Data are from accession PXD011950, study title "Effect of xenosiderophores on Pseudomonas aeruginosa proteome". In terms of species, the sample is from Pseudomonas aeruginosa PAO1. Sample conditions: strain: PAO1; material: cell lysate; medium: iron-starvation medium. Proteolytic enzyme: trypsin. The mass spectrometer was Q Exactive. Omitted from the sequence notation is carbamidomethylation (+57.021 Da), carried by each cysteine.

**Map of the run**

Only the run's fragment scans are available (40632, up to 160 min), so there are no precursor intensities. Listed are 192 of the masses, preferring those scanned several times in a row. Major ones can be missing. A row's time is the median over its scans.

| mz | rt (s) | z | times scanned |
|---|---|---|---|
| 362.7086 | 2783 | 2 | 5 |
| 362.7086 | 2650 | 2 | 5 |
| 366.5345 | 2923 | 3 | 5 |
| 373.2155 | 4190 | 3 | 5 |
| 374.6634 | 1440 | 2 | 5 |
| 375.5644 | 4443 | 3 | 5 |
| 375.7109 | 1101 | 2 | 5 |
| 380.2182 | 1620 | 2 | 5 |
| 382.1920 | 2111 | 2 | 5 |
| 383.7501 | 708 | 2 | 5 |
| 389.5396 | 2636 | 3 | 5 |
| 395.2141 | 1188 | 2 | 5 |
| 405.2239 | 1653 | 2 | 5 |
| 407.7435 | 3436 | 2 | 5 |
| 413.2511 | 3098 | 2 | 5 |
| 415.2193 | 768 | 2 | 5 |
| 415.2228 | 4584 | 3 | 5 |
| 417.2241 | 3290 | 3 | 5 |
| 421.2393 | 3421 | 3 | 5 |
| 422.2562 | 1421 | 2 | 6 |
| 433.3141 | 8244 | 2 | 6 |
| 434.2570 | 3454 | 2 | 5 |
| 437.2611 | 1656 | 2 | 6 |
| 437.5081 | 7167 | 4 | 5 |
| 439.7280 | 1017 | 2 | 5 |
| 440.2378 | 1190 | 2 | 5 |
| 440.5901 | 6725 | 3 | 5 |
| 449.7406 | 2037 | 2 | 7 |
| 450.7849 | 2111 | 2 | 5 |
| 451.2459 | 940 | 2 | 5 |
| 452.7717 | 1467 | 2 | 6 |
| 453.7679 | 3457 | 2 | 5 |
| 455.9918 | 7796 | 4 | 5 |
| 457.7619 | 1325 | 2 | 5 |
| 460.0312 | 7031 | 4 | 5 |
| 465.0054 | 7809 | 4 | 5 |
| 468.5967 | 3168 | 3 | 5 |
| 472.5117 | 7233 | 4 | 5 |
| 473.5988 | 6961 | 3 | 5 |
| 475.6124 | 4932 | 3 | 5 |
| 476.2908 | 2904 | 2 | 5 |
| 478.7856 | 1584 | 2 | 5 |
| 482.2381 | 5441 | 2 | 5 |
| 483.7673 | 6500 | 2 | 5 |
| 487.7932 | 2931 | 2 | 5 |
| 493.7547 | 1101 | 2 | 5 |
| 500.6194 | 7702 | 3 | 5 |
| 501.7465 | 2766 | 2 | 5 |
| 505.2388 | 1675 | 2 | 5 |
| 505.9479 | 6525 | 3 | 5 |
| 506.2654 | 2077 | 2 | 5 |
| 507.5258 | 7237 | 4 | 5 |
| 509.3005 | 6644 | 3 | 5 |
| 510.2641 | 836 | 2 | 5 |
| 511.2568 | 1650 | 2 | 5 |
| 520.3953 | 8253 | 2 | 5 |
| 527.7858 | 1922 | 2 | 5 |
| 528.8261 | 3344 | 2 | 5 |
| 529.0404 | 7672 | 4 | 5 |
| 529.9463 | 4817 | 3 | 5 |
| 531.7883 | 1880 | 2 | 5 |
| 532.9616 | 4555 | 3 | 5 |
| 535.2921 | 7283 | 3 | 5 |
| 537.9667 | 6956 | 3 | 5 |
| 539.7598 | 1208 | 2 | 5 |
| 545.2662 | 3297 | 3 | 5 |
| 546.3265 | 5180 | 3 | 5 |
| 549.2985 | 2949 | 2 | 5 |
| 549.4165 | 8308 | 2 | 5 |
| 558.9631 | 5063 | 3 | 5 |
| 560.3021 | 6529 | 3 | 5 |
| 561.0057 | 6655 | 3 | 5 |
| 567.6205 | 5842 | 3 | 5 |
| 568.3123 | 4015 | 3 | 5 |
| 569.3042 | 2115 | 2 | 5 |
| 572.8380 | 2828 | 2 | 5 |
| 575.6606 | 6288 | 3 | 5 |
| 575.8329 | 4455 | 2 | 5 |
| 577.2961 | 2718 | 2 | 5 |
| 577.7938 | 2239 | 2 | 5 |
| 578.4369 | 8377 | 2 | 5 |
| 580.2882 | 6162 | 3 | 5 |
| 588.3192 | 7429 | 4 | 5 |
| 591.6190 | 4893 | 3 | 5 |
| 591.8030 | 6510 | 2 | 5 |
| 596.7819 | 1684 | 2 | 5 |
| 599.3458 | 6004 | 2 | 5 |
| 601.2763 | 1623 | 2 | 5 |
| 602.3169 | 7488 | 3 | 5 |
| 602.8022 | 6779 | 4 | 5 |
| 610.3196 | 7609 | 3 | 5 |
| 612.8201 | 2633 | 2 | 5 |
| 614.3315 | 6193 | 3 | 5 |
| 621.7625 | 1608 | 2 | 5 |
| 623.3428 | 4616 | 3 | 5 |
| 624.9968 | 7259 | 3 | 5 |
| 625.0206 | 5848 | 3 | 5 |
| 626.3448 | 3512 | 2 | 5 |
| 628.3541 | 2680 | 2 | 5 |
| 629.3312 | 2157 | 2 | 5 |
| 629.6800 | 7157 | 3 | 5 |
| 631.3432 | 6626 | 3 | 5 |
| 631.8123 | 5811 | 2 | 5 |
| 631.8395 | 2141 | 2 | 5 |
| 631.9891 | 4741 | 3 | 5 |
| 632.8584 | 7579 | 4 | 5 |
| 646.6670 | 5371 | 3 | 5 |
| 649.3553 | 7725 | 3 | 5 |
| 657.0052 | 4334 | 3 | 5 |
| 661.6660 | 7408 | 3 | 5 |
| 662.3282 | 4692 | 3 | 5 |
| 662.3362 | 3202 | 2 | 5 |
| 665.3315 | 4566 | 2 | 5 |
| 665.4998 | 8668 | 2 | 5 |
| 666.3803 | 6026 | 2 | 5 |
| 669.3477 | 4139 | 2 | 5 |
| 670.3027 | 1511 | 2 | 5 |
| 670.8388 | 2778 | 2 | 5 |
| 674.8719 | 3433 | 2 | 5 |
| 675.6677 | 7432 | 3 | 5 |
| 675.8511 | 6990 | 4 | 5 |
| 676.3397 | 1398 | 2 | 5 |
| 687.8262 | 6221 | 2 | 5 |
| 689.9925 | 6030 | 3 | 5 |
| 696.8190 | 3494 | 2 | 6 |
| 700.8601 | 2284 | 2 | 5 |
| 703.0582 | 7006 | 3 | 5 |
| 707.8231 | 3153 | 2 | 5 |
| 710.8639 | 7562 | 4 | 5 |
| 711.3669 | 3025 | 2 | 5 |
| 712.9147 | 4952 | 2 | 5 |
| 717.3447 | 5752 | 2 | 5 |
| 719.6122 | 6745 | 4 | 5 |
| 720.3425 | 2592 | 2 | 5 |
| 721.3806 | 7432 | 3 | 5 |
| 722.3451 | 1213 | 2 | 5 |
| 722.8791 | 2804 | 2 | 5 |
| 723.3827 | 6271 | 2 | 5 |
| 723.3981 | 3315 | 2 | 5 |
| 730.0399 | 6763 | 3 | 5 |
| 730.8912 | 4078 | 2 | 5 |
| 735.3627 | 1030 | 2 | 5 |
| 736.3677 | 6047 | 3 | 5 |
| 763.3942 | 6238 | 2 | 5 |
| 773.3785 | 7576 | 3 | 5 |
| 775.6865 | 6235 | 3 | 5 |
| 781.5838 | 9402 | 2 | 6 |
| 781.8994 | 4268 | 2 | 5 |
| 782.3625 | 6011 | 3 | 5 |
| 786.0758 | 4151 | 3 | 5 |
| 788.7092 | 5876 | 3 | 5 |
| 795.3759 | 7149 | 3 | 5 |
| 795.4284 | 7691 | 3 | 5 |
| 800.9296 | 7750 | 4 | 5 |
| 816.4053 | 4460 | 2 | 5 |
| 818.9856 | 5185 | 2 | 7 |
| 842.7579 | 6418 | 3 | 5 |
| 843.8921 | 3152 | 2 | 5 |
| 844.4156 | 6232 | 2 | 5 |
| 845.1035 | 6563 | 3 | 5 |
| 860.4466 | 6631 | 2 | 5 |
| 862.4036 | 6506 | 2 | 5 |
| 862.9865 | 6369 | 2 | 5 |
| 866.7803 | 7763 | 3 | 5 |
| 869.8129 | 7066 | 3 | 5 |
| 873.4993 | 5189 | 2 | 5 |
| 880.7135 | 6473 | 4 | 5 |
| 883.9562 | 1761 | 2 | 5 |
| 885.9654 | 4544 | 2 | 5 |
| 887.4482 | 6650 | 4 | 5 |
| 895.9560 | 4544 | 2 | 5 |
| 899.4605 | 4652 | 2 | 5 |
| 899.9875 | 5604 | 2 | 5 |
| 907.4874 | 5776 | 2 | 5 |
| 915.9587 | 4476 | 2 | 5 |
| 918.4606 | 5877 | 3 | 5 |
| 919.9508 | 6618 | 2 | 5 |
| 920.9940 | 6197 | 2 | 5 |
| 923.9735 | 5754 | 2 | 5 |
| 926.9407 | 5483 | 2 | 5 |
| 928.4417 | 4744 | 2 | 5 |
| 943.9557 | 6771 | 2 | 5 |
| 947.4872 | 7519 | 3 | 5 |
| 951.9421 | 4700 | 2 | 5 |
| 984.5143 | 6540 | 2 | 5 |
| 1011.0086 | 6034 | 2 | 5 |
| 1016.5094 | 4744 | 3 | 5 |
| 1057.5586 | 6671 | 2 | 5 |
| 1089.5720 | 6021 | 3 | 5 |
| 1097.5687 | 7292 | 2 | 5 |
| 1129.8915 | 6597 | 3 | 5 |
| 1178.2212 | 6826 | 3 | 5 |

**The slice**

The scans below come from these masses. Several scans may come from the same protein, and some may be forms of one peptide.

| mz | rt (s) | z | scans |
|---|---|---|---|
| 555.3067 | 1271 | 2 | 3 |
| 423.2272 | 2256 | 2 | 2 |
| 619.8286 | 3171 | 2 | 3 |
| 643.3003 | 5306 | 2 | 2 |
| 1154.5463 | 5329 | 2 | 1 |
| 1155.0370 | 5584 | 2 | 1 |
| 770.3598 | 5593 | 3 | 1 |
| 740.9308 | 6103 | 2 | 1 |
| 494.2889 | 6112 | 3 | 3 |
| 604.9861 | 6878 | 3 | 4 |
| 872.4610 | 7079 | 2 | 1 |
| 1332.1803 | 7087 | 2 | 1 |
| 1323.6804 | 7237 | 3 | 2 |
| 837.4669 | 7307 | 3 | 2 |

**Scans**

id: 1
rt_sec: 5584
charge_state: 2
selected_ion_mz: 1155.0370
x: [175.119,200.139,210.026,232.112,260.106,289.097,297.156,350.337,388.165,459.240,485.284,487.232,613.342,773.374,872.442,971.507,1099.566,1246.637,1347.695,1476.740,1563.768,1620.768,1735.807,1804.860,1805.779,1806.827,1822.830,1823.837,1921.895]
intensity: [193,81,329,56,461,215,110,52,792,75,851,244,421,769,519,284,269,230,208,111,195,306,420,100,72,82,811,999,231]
Candidate: VCQVSN[Deamidated]GSETFQVVCGAPNVR
Estimated confidence: firm
Lower-ranked matches: -
Ions assigned:
175.119  y1
485.284  y4
613.342  y6
773.374  y7
872.442  y8
971.507  y9
1099.566  y10
1246.637  y11
1347.695  y12
1476.740  y13
1563.768  y14
1620.768  y15
1735.807  y16
1822.830  y17
1921.895  y18
260.106  b2
388.165  b3
487.232  b4
232.112  a2
459.240  a4
289.097  int(CQ)
1823.837  y17 iso1

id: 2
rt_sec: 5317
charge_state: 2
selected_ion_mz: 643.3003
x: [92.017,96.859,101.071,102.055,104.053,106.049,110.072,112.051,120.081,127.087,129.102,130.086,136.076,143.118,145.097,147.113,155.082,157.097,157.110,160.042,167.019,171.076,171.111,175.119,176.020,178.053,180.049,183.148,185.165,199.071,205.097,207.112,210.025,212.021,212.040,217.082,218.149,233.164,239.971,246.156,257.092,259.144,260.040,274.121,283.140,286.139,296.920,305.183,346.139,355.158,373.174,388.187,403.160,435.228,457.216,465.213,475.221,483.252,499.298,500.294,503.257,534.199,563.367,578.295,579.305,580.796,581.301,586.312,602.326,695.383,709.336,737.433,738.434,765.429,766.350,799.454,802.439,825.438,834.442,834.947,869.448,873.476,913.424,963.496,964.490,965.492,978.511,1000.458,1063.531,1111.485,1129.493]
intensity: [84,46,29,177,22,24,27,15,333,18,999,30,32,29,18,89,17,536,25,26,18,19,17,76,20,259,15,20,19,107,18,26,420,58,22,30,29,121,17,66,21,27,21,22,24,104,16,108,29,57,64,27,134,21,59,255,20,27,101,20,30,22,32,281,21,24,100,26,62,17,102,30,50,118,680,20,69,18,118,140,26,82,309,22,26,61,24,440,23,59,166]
Candidate: GVESFGMLCSAK
Estimated confidence: firm
Lower-ranked matches: -
Ions assigned:
147.113  y1
218.149  y2
305.183  y3
465.213  y4
578.295  y5
709.336  y6
766.350  y7
913.424  y8
457.216  y8²⁺
1000.458  y9
1129.493  y10
157.097  b2
286.139  b3
373.174  b4
130.086  y1-NH3
1111.485  y10-H2O
355.158  b4-H2O
129.102  a2
199.071  int(ES-H2O)
205.097  int(FG)
217.082  int(ES)
274.121  int(LC)
102.055  immonium E
104.053  immonium M
120.081  immonium F

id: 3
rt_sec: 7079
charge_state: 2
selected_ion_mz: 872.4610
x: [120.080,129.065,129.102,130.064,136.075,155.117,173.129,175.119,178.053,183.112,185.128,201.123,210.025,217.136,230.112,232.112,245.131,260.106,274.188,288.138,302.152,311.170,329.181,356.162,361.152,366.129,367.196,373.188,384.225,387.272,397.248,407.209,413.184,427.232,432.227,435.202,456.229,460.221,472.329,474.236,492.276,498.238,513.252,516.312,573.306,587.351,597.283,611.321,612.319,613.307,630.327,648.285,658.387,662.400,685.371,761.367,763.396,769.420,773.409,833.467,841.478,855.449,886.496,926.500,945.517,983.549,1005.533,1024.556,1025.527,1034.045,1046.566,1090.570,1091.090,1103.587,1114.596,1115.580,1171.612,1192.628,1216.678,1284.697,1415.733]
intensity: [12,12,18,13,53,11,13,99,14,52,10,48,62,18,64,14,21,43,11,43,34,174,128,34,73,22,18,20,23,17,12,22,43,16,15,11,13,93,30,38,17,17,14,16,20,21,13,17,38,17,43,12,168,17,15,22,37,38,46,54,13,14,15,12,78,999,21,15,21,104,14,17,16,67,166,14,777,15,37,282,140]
Candidate: VTQMLGMPLDAAEIVR
Estimated confidence: firm
Lower-ranked matches: -
Ions assigned:
175.119  y1
274.188  y2
387.272  y3
516.312  y4
587.351  y5
658.387  y6
773.409  y7
886.496  y8
983.549  y9
492.276  y9²⁺
1114.596  y10
1171.612  y11
1284.697  y12
1415.733  y13
201.123  b2
329.181  b3
460.221  b4
573.306  b5
630.327  b6
761.367  b7
763.396  y14-H2O²⁺
183.112  b2-H2O
311.170  b3-H2O
612.319  b6-H2O
173.129  a2
432.227  a4
217.136  int(ML-CO)
230.112  int(TQ)
232.112  int(QM-CO)
245.131  int(ML)
260.106  int(QM)
302.152  int(MLG)
361.152  int(TQM)
373.188  int(QML)
474.236  int(TQML)
597.283  int(PLDAAE)

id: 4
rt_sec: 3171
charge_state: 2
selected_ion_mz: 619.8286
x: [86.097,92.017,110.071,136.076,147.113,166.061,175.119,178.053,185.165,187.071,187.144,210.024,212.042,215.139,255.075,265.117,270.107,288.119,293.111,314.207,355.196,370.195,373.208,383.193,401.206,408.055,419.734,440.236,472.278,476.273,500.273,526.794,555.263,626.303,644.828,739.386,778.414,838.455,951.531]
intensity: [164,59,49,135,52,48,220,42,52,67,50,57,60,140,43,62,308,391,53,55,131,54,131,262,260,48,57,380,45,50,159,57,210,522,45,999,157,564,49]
Candidate: ADTLVIADHQR
Estimated confidence: firm
Lower-ranked matches: -
Ions assigned:
175.119  y1
440.236  y3
555.263  y4
626.303  y5
739.386  y6
370.195  y6²⁺
838.455  y7
419.734  y7²⁺
951.531  y8
476.273  y8²⁺
526.794  y9²⁺
187.071  b2
288.119  b3
401.206  b4
500.273  b5
270.107  b3-H2O
383.193  b4-H2O
373.208  a4
472.278  a5
187.144  int(TL-CO)
215.139  int(TL)
314.207  int(TLV)
86.097  immonium L/I
110.071  immonium H

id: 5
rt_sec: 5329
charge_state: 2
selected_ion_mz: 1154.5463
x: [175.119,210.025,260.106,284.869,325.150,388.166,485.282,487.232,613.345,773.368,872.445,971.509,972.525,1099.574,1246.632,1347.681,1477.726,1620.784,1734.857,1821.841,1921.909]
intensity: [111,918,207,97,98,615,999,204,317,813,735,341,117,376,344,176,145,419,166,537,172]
Against scan 1, the neutral mass is about 0.98 Da lighter. Shared peaks include scan 1's y6, y7, y8, y9, y10, y11, y12 and y15. Moved by the same mass: that scan's y17 to 1821.841.
Candidate: VCQVSNGSETFQVVCGAPNVR
Estimated confidence: firm
Lower-ranked matches: -
Ions assigned:
175.119  y1
485.282  y4
613.345  y6
773.368  y7
872.445  y8
971.509  y9
1099.574  y10
1246.632  y11
1347.681  y12
1620.784  y15
1821.841  y17
260.106  b2
388.166  b3
487.232  b4

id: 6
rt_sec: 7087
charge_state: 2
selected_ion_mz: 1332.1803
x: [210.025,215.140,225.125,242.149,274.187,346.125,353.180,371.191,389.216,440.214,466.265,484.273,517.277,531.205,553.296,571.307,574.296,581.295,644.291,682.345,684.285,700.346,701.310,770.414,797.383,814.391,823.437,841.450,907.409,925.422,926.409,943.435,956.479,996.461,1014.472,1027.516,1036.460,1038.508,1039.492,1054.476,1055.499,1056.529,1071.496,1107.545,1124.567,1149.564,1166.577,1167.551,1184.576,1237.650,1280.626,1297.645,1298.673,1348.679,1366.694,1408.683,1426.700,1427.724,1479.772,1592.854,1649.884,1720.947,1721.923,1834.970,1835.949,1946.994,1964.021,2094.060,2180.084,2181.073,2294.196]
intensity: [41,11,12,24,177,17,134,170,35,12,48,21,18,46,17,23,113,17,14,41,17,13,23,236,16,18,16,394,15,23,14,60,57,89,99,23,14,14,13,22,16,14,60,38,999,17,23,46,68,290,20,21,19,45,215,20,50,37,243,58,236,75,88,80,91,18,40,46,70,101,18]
Candidate: ELQISEENAGLLELPADAPVGQDVR
Estimated confidence: firm
Lower-ranked matches: -
Ions assigned:
274.187  y2
389.216  y3
517.277  y4
574.296  y5
770.414  y7
841.450  y8
956.479  y9
1027.516  y10
1124.567  y11
1237.650  y12
1366.694  y13
1479.772  y14
1592.854  y15
1649.884  y16
1834.970  y18
1964.021  y19
2180.084  y21
371.191  b3
484.273  b4
571.307  b5
700.346  b6
943.435  b8
1014.472  b9
1071.496  b10
1184.576  b11
1297.645  b12
1426.700  b13
823.437  y8-H2O
1107.545  y11-NH3
1348.679  y13-H2O
1946.994  y19-NH3
1038.508  y20-NH3²⁺
225.125  b2-H2O
353.180  b3-H2O
466.265  b4-H2O
553.296  b5-H2O
682.345  b6-H2O
925.422  b8-H2O
926.409  b8-NH3
996.461  b9-H2O
1054.476  b10-NH3
1166.577  b11-H2O
1167.551  b11-NH3
1280.626  b12-NH3
1408.683  b13-H2O
215.140  a2
242.149  int(LQ)
346.125  int(SEE)
2181.073  y21 iso1

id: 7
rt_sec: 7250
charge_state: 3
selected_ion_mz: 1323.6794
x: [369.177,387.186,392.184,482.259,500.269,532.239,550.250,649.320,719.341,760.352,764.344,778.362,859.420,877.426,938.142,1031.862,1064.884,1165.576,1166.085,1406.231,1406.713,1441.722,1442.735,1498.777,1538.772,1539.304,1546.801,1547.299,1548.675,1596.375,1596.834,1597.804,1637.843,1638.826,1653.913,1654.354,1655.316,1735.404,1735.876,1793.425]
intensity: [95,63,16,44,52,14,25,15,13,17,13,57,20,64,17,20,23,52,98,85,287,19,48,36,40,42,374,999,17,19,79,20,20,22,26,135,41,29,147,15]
Candidate: EVSAIYDVPLAPVAVDAVAAQHDETRPVELAAPAACPR
Estimated confidence: tentative
Lower-ranked matches: -
Ions assigned:
1637.843  y15
1165.576  y22²⁺
1406.231  y27²⁺
1441.722  y28²⁺
1546.801  y30²⁺
1735.404  y33²⁺
387.186  b4
500.269  b5
778.362  b7
877.426  b8
369.177  b4-H2O
482.259  b5-H2O
760.352  b7-H2O
859.420  b8-H2O
392.184  int(IYD)
1166.085  y22²⁺ iso1
1547.299  y30²⁺ iso1

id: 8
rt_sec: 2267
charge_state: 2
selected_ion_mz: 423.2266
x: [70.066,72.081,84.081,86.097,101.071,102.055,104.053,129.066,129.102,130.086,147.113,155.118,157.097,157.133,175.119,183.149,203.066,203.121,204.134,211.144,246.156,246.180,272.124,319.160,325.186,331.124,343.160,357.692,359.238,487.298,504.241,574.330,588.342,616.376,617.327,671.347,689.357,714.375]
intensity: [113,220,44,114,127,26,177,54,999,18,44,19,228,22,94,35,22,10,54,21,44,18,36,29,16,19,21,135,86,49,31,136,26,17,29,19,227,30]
Candidate: GVDSQLAR
Estimated confidence: firm
Lower-ranked matches: -
Ions assigned:
175.119  y1
246.156  y2
359.238  y3
487.298  y4
574.330  y5
689.357  y6
157.097  b2
272.124  b3
129.102  a2
203.066  int(DS)
331.124  int(DSQ)
72.081  immonium V
86.097  immonium L/I
101.071  immonium Q

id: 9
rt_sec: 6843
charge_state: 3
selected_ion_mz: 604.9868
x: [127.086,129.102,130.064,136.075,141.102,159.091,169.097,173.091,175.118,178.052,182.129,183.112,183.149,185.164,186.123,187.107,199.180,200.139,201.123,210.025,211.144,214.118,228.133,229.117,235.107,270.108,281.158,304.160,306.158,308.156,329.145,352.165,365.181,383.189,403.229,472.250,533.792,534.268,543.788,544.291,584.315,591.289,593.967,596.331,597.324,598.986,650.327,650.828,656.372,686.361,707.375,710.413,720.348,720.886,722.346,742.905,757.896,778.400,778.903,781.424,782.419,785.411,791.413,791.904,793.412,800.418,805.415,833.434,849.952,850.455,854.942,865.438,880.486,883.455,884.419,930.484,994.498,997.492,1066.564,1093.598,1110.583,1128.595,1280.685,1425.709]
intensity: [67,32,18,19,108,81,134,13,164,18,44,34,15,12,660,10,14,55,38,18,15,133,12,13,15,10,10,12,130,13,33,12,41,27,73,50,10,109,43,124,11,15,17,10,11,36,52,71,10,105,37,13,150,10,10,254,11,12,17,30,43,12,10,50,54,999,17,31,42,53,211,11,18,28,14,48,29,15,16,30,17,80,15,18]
Candidate: NVDLSRPTPLWMVER
Estimated confidence: firm
Lower-ranked matches: -
Ions assigned:
175.118  y1
304.160  y2
403.229  y3
534.268  y4
720.348  y5
833.434  y6
930.484  y7
686.361  y11²⁺
742.905  y12²⁺
800.418  y13²⁺
849.952  y14²⁺
214.118  b2
329.145  b3
782.419  b7
883.455  b8
1093.598  b10
352.165  y5-NH3²⁺
1110.583  y9-H2O
791.413  y13-H2O²⁺
791.904  y13-NH3²⁺
186.123  a2
598.986  precursor-H2O³⁺
183.112  int(LS-H2O)
183.149  int(PL-CO)
201.123  int(LS)
211.144  int(PL)
229.117  int(DL)
472.250  int(DLSR)
159.091  immonium W
850.455  y14²⁺ iso1

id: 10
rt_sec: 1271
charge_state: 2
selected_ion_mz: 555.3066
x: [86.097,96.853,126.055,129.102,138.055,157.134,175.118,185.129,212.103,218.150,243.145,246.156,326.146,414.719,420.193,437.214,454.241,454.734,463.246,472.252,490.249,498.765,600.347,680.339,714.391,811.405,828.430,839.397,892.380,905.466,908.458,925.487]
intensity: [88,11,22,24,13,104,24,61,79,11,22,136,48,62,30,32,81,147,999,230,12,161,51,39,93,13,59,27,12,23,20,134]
Candidate: LAPNNKPEAR
Estimated confidence: firm
Lower-ranked matches: -
Ions assigned:
175.118  y1
246.156  y2
472.252  y4
600.347  y5
714.391  y6
828.430  y7
414.719  y7²⁺
925.487  y8
463.246  y8²⁺
498.765  y9²⁺
185.129  b2
454.241  y4-H2O
811.405  y7-NH3
908.458  y8-NH3
454.734  y8-NH3²⁺
490.249  y9-NH3²⁺
157.134  a2
212.103  int(PN)
243.145  int(NK)
326.146  int(PNN)
680.339  int(PNNKPE)
86.097  immonium L/I

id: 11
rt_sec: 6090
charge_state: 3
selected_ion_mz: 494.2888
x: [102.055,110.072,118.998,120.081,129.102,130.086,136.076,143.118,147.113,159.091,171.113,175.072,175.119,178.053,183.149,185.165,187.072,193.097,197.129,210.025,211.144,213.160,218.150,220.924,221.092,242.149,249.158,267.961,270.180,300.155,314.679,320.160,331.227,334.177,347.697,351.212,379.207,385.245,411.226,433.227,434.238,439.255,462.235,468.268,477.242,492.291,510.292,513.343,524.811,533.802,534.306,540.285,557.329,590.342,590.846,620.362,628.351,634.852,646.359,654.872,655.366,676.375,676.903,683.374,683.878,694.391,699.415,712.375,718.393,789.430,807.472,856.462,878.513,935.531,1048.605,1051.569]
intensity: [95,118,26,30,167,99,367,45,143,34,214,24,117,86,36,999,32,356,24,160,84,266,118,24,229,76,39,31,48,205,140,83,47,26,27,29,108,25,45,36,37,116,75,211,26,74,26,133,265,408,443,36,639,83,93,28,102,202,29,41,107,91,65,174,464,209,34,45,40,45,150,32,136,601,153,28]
Candidate: LVGYLGALHPELAK
Estimated confidence: firm
Lower-ranked matches: -
Ions assigned:
147.113  y1
218.150  y2
557.329  y5
694.391  y6
347.697  y6²⁺
807.472  y7
878.513  y8
935.531  y9
468.268  y9²⁺
1048.605  y10
524.811  y10²⁺
634.852  y12²⁺
213.160  b2
270.180  b3
129.102  y1-H2O
130.086  y1-NH3
676.375  y6-H2O
185.165  a2
193.097  int(GY-CO)
221.092  int(GY)
242.149  int(LGA)
320.160  int(VGY)
334.177  int(GYL)
379.207  int(GALH)
411.226  int(PELA)
477.242  int(LHPE)
102.055  immonium E
110.072  immonium H
136.076  immonium Y
Probably co-isolated: LGELPLLDAPERR, charge 3, m/z 493.62; its peaks: b2 171.113, y1 175.119, b3 300.155, b5 510.292, y5 628.351, y7 856.462

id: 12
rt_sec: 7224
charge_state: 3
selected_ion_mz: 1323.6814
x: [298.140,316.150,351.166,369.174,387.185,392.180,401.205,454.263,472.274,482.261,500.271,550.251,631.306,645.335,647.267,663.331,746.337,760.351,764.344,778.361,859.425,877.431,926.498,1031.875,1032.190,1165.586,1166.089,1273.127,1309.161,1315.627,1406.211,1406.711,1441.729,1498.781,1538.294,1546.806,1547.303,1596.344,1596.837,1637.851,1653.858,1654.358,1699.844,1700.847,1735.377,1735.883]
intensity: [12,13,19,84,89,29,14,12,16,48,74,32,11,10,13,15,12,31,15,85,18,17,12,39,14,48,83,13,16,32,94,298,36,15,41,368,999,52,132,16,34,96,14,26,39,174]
Candidate: EVSAIYDVPLAPVAVDAVAAQHDETRPVELAAPAACPR
Estimated confidence: good
Lower-ranked matches: -
Ions assigned:
926.498  y9
1637.851  y15
1165.586  y22²⁺
1406.211  y27²⁺
1441.729  y28²⁺
1546.806  y30²⁺
1596.344  y31²⁺
1653.858  y32²⁺
1735.377  y33²⁺
316.150  b3
387.185  b4
500.271  b5
663.331  b6
778.361  b7
877.431  b8
1538.294  y30-NH3²⁺
298.140  b3-H2O
369.174  b4-H2O
482.261  b5-H2O
760.351  b7-H2O
859.425  b8-H2O
1273.127  b25-NH3²⁺
472.274  a5
392.180  int(IYD)
1166.089  y22²⁺ iso1
1406.711  y27²⁺ iso1
1547.303  y30²⁺ iso1
1596.837  y31²⁺ iso1
1654.358  y32²⁺ iso1

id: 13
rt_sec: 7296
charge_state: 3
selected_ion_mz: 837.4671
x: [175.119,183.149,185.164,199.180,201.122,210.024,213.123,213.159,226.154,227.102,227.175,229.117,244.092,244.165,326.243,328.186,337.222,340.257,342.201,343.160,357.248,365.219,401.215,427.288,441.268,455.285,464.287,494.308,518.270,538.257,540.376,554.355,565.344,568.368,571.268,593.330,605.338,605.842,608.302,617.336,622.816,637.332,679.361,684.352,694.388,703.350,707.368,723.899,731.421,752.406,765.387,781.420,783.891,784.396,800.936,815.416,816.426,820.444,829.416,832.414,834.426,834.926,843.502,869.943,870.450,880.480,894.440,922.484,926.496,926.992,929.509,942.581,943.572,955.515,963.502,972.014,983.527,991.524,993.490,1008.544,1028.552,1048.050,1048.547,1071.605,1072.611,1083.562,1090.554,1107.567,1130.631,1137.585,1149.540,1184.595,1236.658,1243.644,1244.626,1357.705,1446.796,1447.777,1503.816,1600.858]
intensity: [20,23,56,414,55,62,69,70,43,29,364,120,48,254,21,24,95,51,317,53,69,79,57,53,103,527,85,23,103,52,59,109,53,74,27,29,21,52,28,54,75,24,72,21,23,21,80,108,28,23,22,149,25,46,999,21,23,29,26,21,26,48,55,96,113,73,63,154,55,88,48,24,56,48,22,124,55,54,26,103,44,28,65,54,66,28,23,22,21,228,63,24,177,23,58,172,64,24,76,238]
Candidate: LILDIVGGEPGPIVEQVSEAHLPK
Estimated confidence: firm
Lower-ranked matches: -
Ions assigned:
244.165  y2
357.248  y3
494.308  y4
565.344  y5
694.388  y6
781.420  y7
880.480  y8
1008.544  y9
1137.585  y10
1236.658  y11
1446.796  y13
723.899  y13²⁺
1503.816  y14
752.406  y14²⁺
1600.858  y15
800.936  y15²⁺
922.484  y18²⁺
972.014  y19²⁺
1028.552  y20²⁺
227.175  b2
340.257  b3
455.285  b4
568.368  b5
226.154  y2-H2O
991.524  y9-NH3
963.502  y19-NH3²⁺
199.180  a2
427.288  a4
540.376  a5
185.164  int(IV-CO)
201.122  int(LD-CO)
213.159  int(IV)
227.102  int(EP)
229.117  int(LD)
244.092  int(GGE)
328.186  int(DIV)
342.201  int(ILD)
343.160  int(VGGE)
365.219  int(PGPI)
441.268  int(LDIV)
464.287  int(PGPIV)
593.330  int(PGPIVE)

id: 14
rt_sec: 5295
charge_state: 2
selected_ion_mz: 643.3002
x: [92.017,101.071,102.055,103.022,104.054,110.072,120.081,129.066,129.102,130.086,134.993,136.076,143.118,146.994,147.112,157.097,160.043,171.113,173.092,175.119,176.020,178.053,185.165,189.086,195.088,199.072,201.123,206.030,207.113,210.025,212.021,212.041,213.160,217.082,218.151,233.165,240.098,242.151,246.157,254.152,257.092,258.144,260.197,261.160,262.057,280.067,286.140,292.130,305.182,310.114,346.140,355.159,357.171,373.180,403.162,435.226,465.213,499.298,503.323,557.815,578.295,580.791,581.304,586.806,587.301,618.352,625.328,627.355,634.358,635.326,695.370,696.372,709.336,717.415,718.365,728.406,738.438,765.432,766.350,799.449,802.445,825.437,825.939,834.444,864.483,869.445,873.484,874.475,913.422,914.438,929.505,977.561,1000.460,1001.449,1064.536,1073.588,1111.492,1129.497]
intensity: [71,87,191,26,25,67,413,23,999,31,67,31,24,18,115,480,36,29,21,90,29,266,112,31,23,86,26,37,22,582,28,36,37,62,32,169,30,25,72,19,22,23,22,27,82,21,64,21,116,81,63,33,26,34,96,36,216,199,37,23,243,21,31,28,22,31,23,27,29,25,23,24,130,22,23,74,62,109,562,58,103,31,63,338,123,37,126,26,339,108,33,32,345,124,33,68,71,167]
The same precursor as scan 2 and at about the same time. The peaks in common include scan 2's y3, y4, y5, y6, y7, y8, y9 and y10.
Candidate: GVESFGMLCSAK
Estimated confidence: firm
Lower-ranked matches: -
Ions assigned:
147.112  y1
218.151  y2
305.182  y3
465.213  y4
578.295  y5
709.336  y6
766.350  y7
913.422  y8
1000.460  y9
1129.497  y10
157.097  b2
286.140  b3
130.086  y1-NH3
201.123  y2-NH3
1111.492  y10-H2O
355.159  b4-H2O
129.102  a2
258.144  a3
189.086  int(ES-CO)
199.072  int(ES-H2O)
217.082  int(ES)
292.130  int(SFG)
102.055  immonium E
104.054  immonium M
120.081  immonium F

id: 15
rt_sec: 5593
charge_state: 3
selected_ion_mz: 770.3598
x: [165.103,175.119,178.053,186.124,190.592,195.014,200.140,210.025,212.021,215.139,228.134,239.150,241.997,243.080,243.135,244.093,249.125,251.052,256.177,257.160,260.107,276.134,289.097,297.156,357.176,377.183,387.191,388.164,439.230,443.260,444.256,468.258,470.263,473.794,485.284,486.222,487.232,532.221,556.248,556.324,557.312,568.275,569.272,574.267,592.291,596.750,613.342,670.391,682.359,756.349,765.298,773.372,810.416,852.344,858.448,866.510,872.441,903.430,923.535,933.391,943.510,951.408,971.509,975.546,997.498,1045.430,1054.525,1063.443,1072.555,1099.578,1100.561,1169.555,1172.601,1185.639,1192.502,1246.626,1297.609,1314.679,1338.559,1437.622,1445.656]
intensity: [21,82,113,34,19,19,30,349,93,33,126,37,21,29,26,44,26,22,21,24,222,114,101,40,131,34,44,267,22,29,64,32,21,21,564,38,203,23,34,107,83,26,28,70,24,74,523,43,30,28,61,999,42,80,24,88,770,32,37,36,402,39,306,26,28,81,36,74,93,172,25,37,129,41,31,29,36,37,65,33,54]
The same neutral mass as scan 1, in a different charge state and at about the same time. The peaks in common include scan 1's y1, y4, y6, y7, y8, y9, y10 and y11.
Candidate: VCQVSN[Deamidated]GSETFQVVCGAPNVR
Estimated confidence: good
Lower-ranked matches: -
Ions assigned:
175.119  y1
485.284  y4
556.324  y5
613.342  y6
773.372  y7
387.191  y7²⁺
872.441  y8
971.509  y9
1099.578  y10
1246.626  y11
260.107  b2
388.164  b3
487.232  b4
574.267  b5
1063.443  b10
1338.559  b12
1437.622  b13
256.177  y2-H2O
257.160  y2-NH3
468.258  y4-NH3
756.349  y7-NH3
556.248  b5-H2O
1045.430  b10-H2O
1192.502  b11-H2O
200.140  int(QV-CO)
228.134  int(QV)
249.125  int(TF)
276.134  int(FQ)
289.097  int(CQ)
377.183  int(TFQ)

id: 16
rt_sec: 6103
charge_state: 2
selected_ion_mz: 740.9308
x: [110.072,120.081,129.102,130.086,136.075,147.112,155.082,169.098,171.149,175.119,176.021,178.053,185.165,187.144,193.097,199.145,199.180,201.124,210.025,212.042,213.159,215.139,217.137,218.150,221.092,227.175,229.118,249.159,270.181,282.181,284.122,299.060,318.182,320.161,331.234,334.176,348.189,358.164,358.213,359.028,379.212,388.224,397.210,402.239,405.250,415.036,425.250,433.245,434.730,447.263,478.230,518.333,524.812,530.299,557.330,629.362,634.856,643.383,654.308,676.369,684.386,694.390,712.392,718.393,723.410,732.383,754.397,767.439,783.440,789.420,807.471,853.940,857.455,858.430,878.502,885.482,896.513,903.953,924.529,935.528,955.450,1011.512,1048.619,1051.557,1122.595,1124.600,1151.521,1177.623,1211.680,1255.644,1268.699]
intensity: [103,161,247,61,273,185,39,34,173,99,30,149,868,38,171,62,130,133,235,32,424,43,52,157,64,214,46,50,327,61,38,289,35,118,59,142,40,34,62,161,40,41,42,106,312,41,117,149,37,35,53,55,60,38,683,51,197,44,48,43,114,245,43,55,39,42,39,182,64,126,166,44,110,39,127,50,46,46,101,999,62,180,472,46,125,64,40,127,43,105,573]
The same neutral mass as scan 11, at another charge and at about the same time. The peaks in common include that scan's y5, y6, y7, y8, y9, y10, y10²⁺ and y12²⁺.
Candidate: LVGYLGALHPELAK
Estimated confidence: firm
Lower-ranked matches: -
Ions assigned:
147.112  y1
218.150  y2
331.234  y3
557.330  y5
694.390  y6
807.471  y7
878.502  y8
935.528  y9
1048.619  y10
524.812  y10²⁺
1211.680  y11
1268.699  y12
634.856  y12²⁺
684.386  y13²⁺
213.159  b2
270.181  b3
433.245  b4
924.529  b9
129.102  y1-H2O
130.086  y1-NH3
201.124  y2-NH3
676.369  y6-H2O
185.165  a2
405.250  a4
193.097  int(GY-CO)
221.092  int(GY)
320.161  int(VGY)
334.176  int(GYL)
379.212  int(GALH)
110.072  immonium H
136.075  immonium Y

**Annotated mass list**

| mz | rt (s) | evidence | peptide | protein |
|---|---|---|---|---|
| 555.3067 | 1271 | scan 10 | LAPNNKPEAR | pheT |
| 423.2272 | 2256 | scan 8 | GVDSQLAR | pheT |
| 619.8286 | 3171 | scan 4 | ADTLVIADHQR | pheT |
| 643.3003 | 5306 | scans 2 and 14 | GVESFGMLCSAK | pheT |
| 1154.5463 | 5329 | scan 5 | VCQVSNGSETFQVVCGAPNVR | pheT |
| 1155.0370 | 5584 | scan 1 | VCQVSN[Deamidated]GSETFQVVCGAPNVR | pheT |
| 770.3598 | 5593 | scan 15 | VCQVSN[Deamidated]GSETFQVVCGAPNVR | pheT |
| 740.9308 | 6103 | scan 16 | LVGYLGALHPELAK | pheT |
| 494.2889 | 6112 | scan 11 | LVGYLGALHPELAK | pheT |
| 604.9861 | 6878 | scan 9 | NVDLSRPTPLWMVER | pheT |
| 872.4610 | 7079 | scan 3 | VTQMLGMPLDAAEIVR | pheT |
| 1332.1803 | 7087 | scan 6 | ELQISEENAGLLELPADAPVGQDVR | pheT |
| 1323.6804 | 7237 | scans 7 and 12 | EVSAIYDVPLAPVAVDAVAAQHDETRPVELAAPAACPR | pheT |
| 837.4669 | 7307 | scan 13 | LILDIVGGEPGPIVEQVSEAHLPK | pheT |

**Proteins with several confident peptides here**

- Scans 1, 2, 3, 4, 5, 6, 8, 9, 10, 11, 12, 13, 14, 15 and 16: 11 peptides of Phenylalanine--tRNA ligase beta subunit (pheT, Q9I0A4). These scans cover residues 64-84, 111-147, 177-214, 222-236, 298-308, 362-369, 378-401, 412-427, 483-492 and 655-668 of its 792 residues. Scan 7 may belong here too.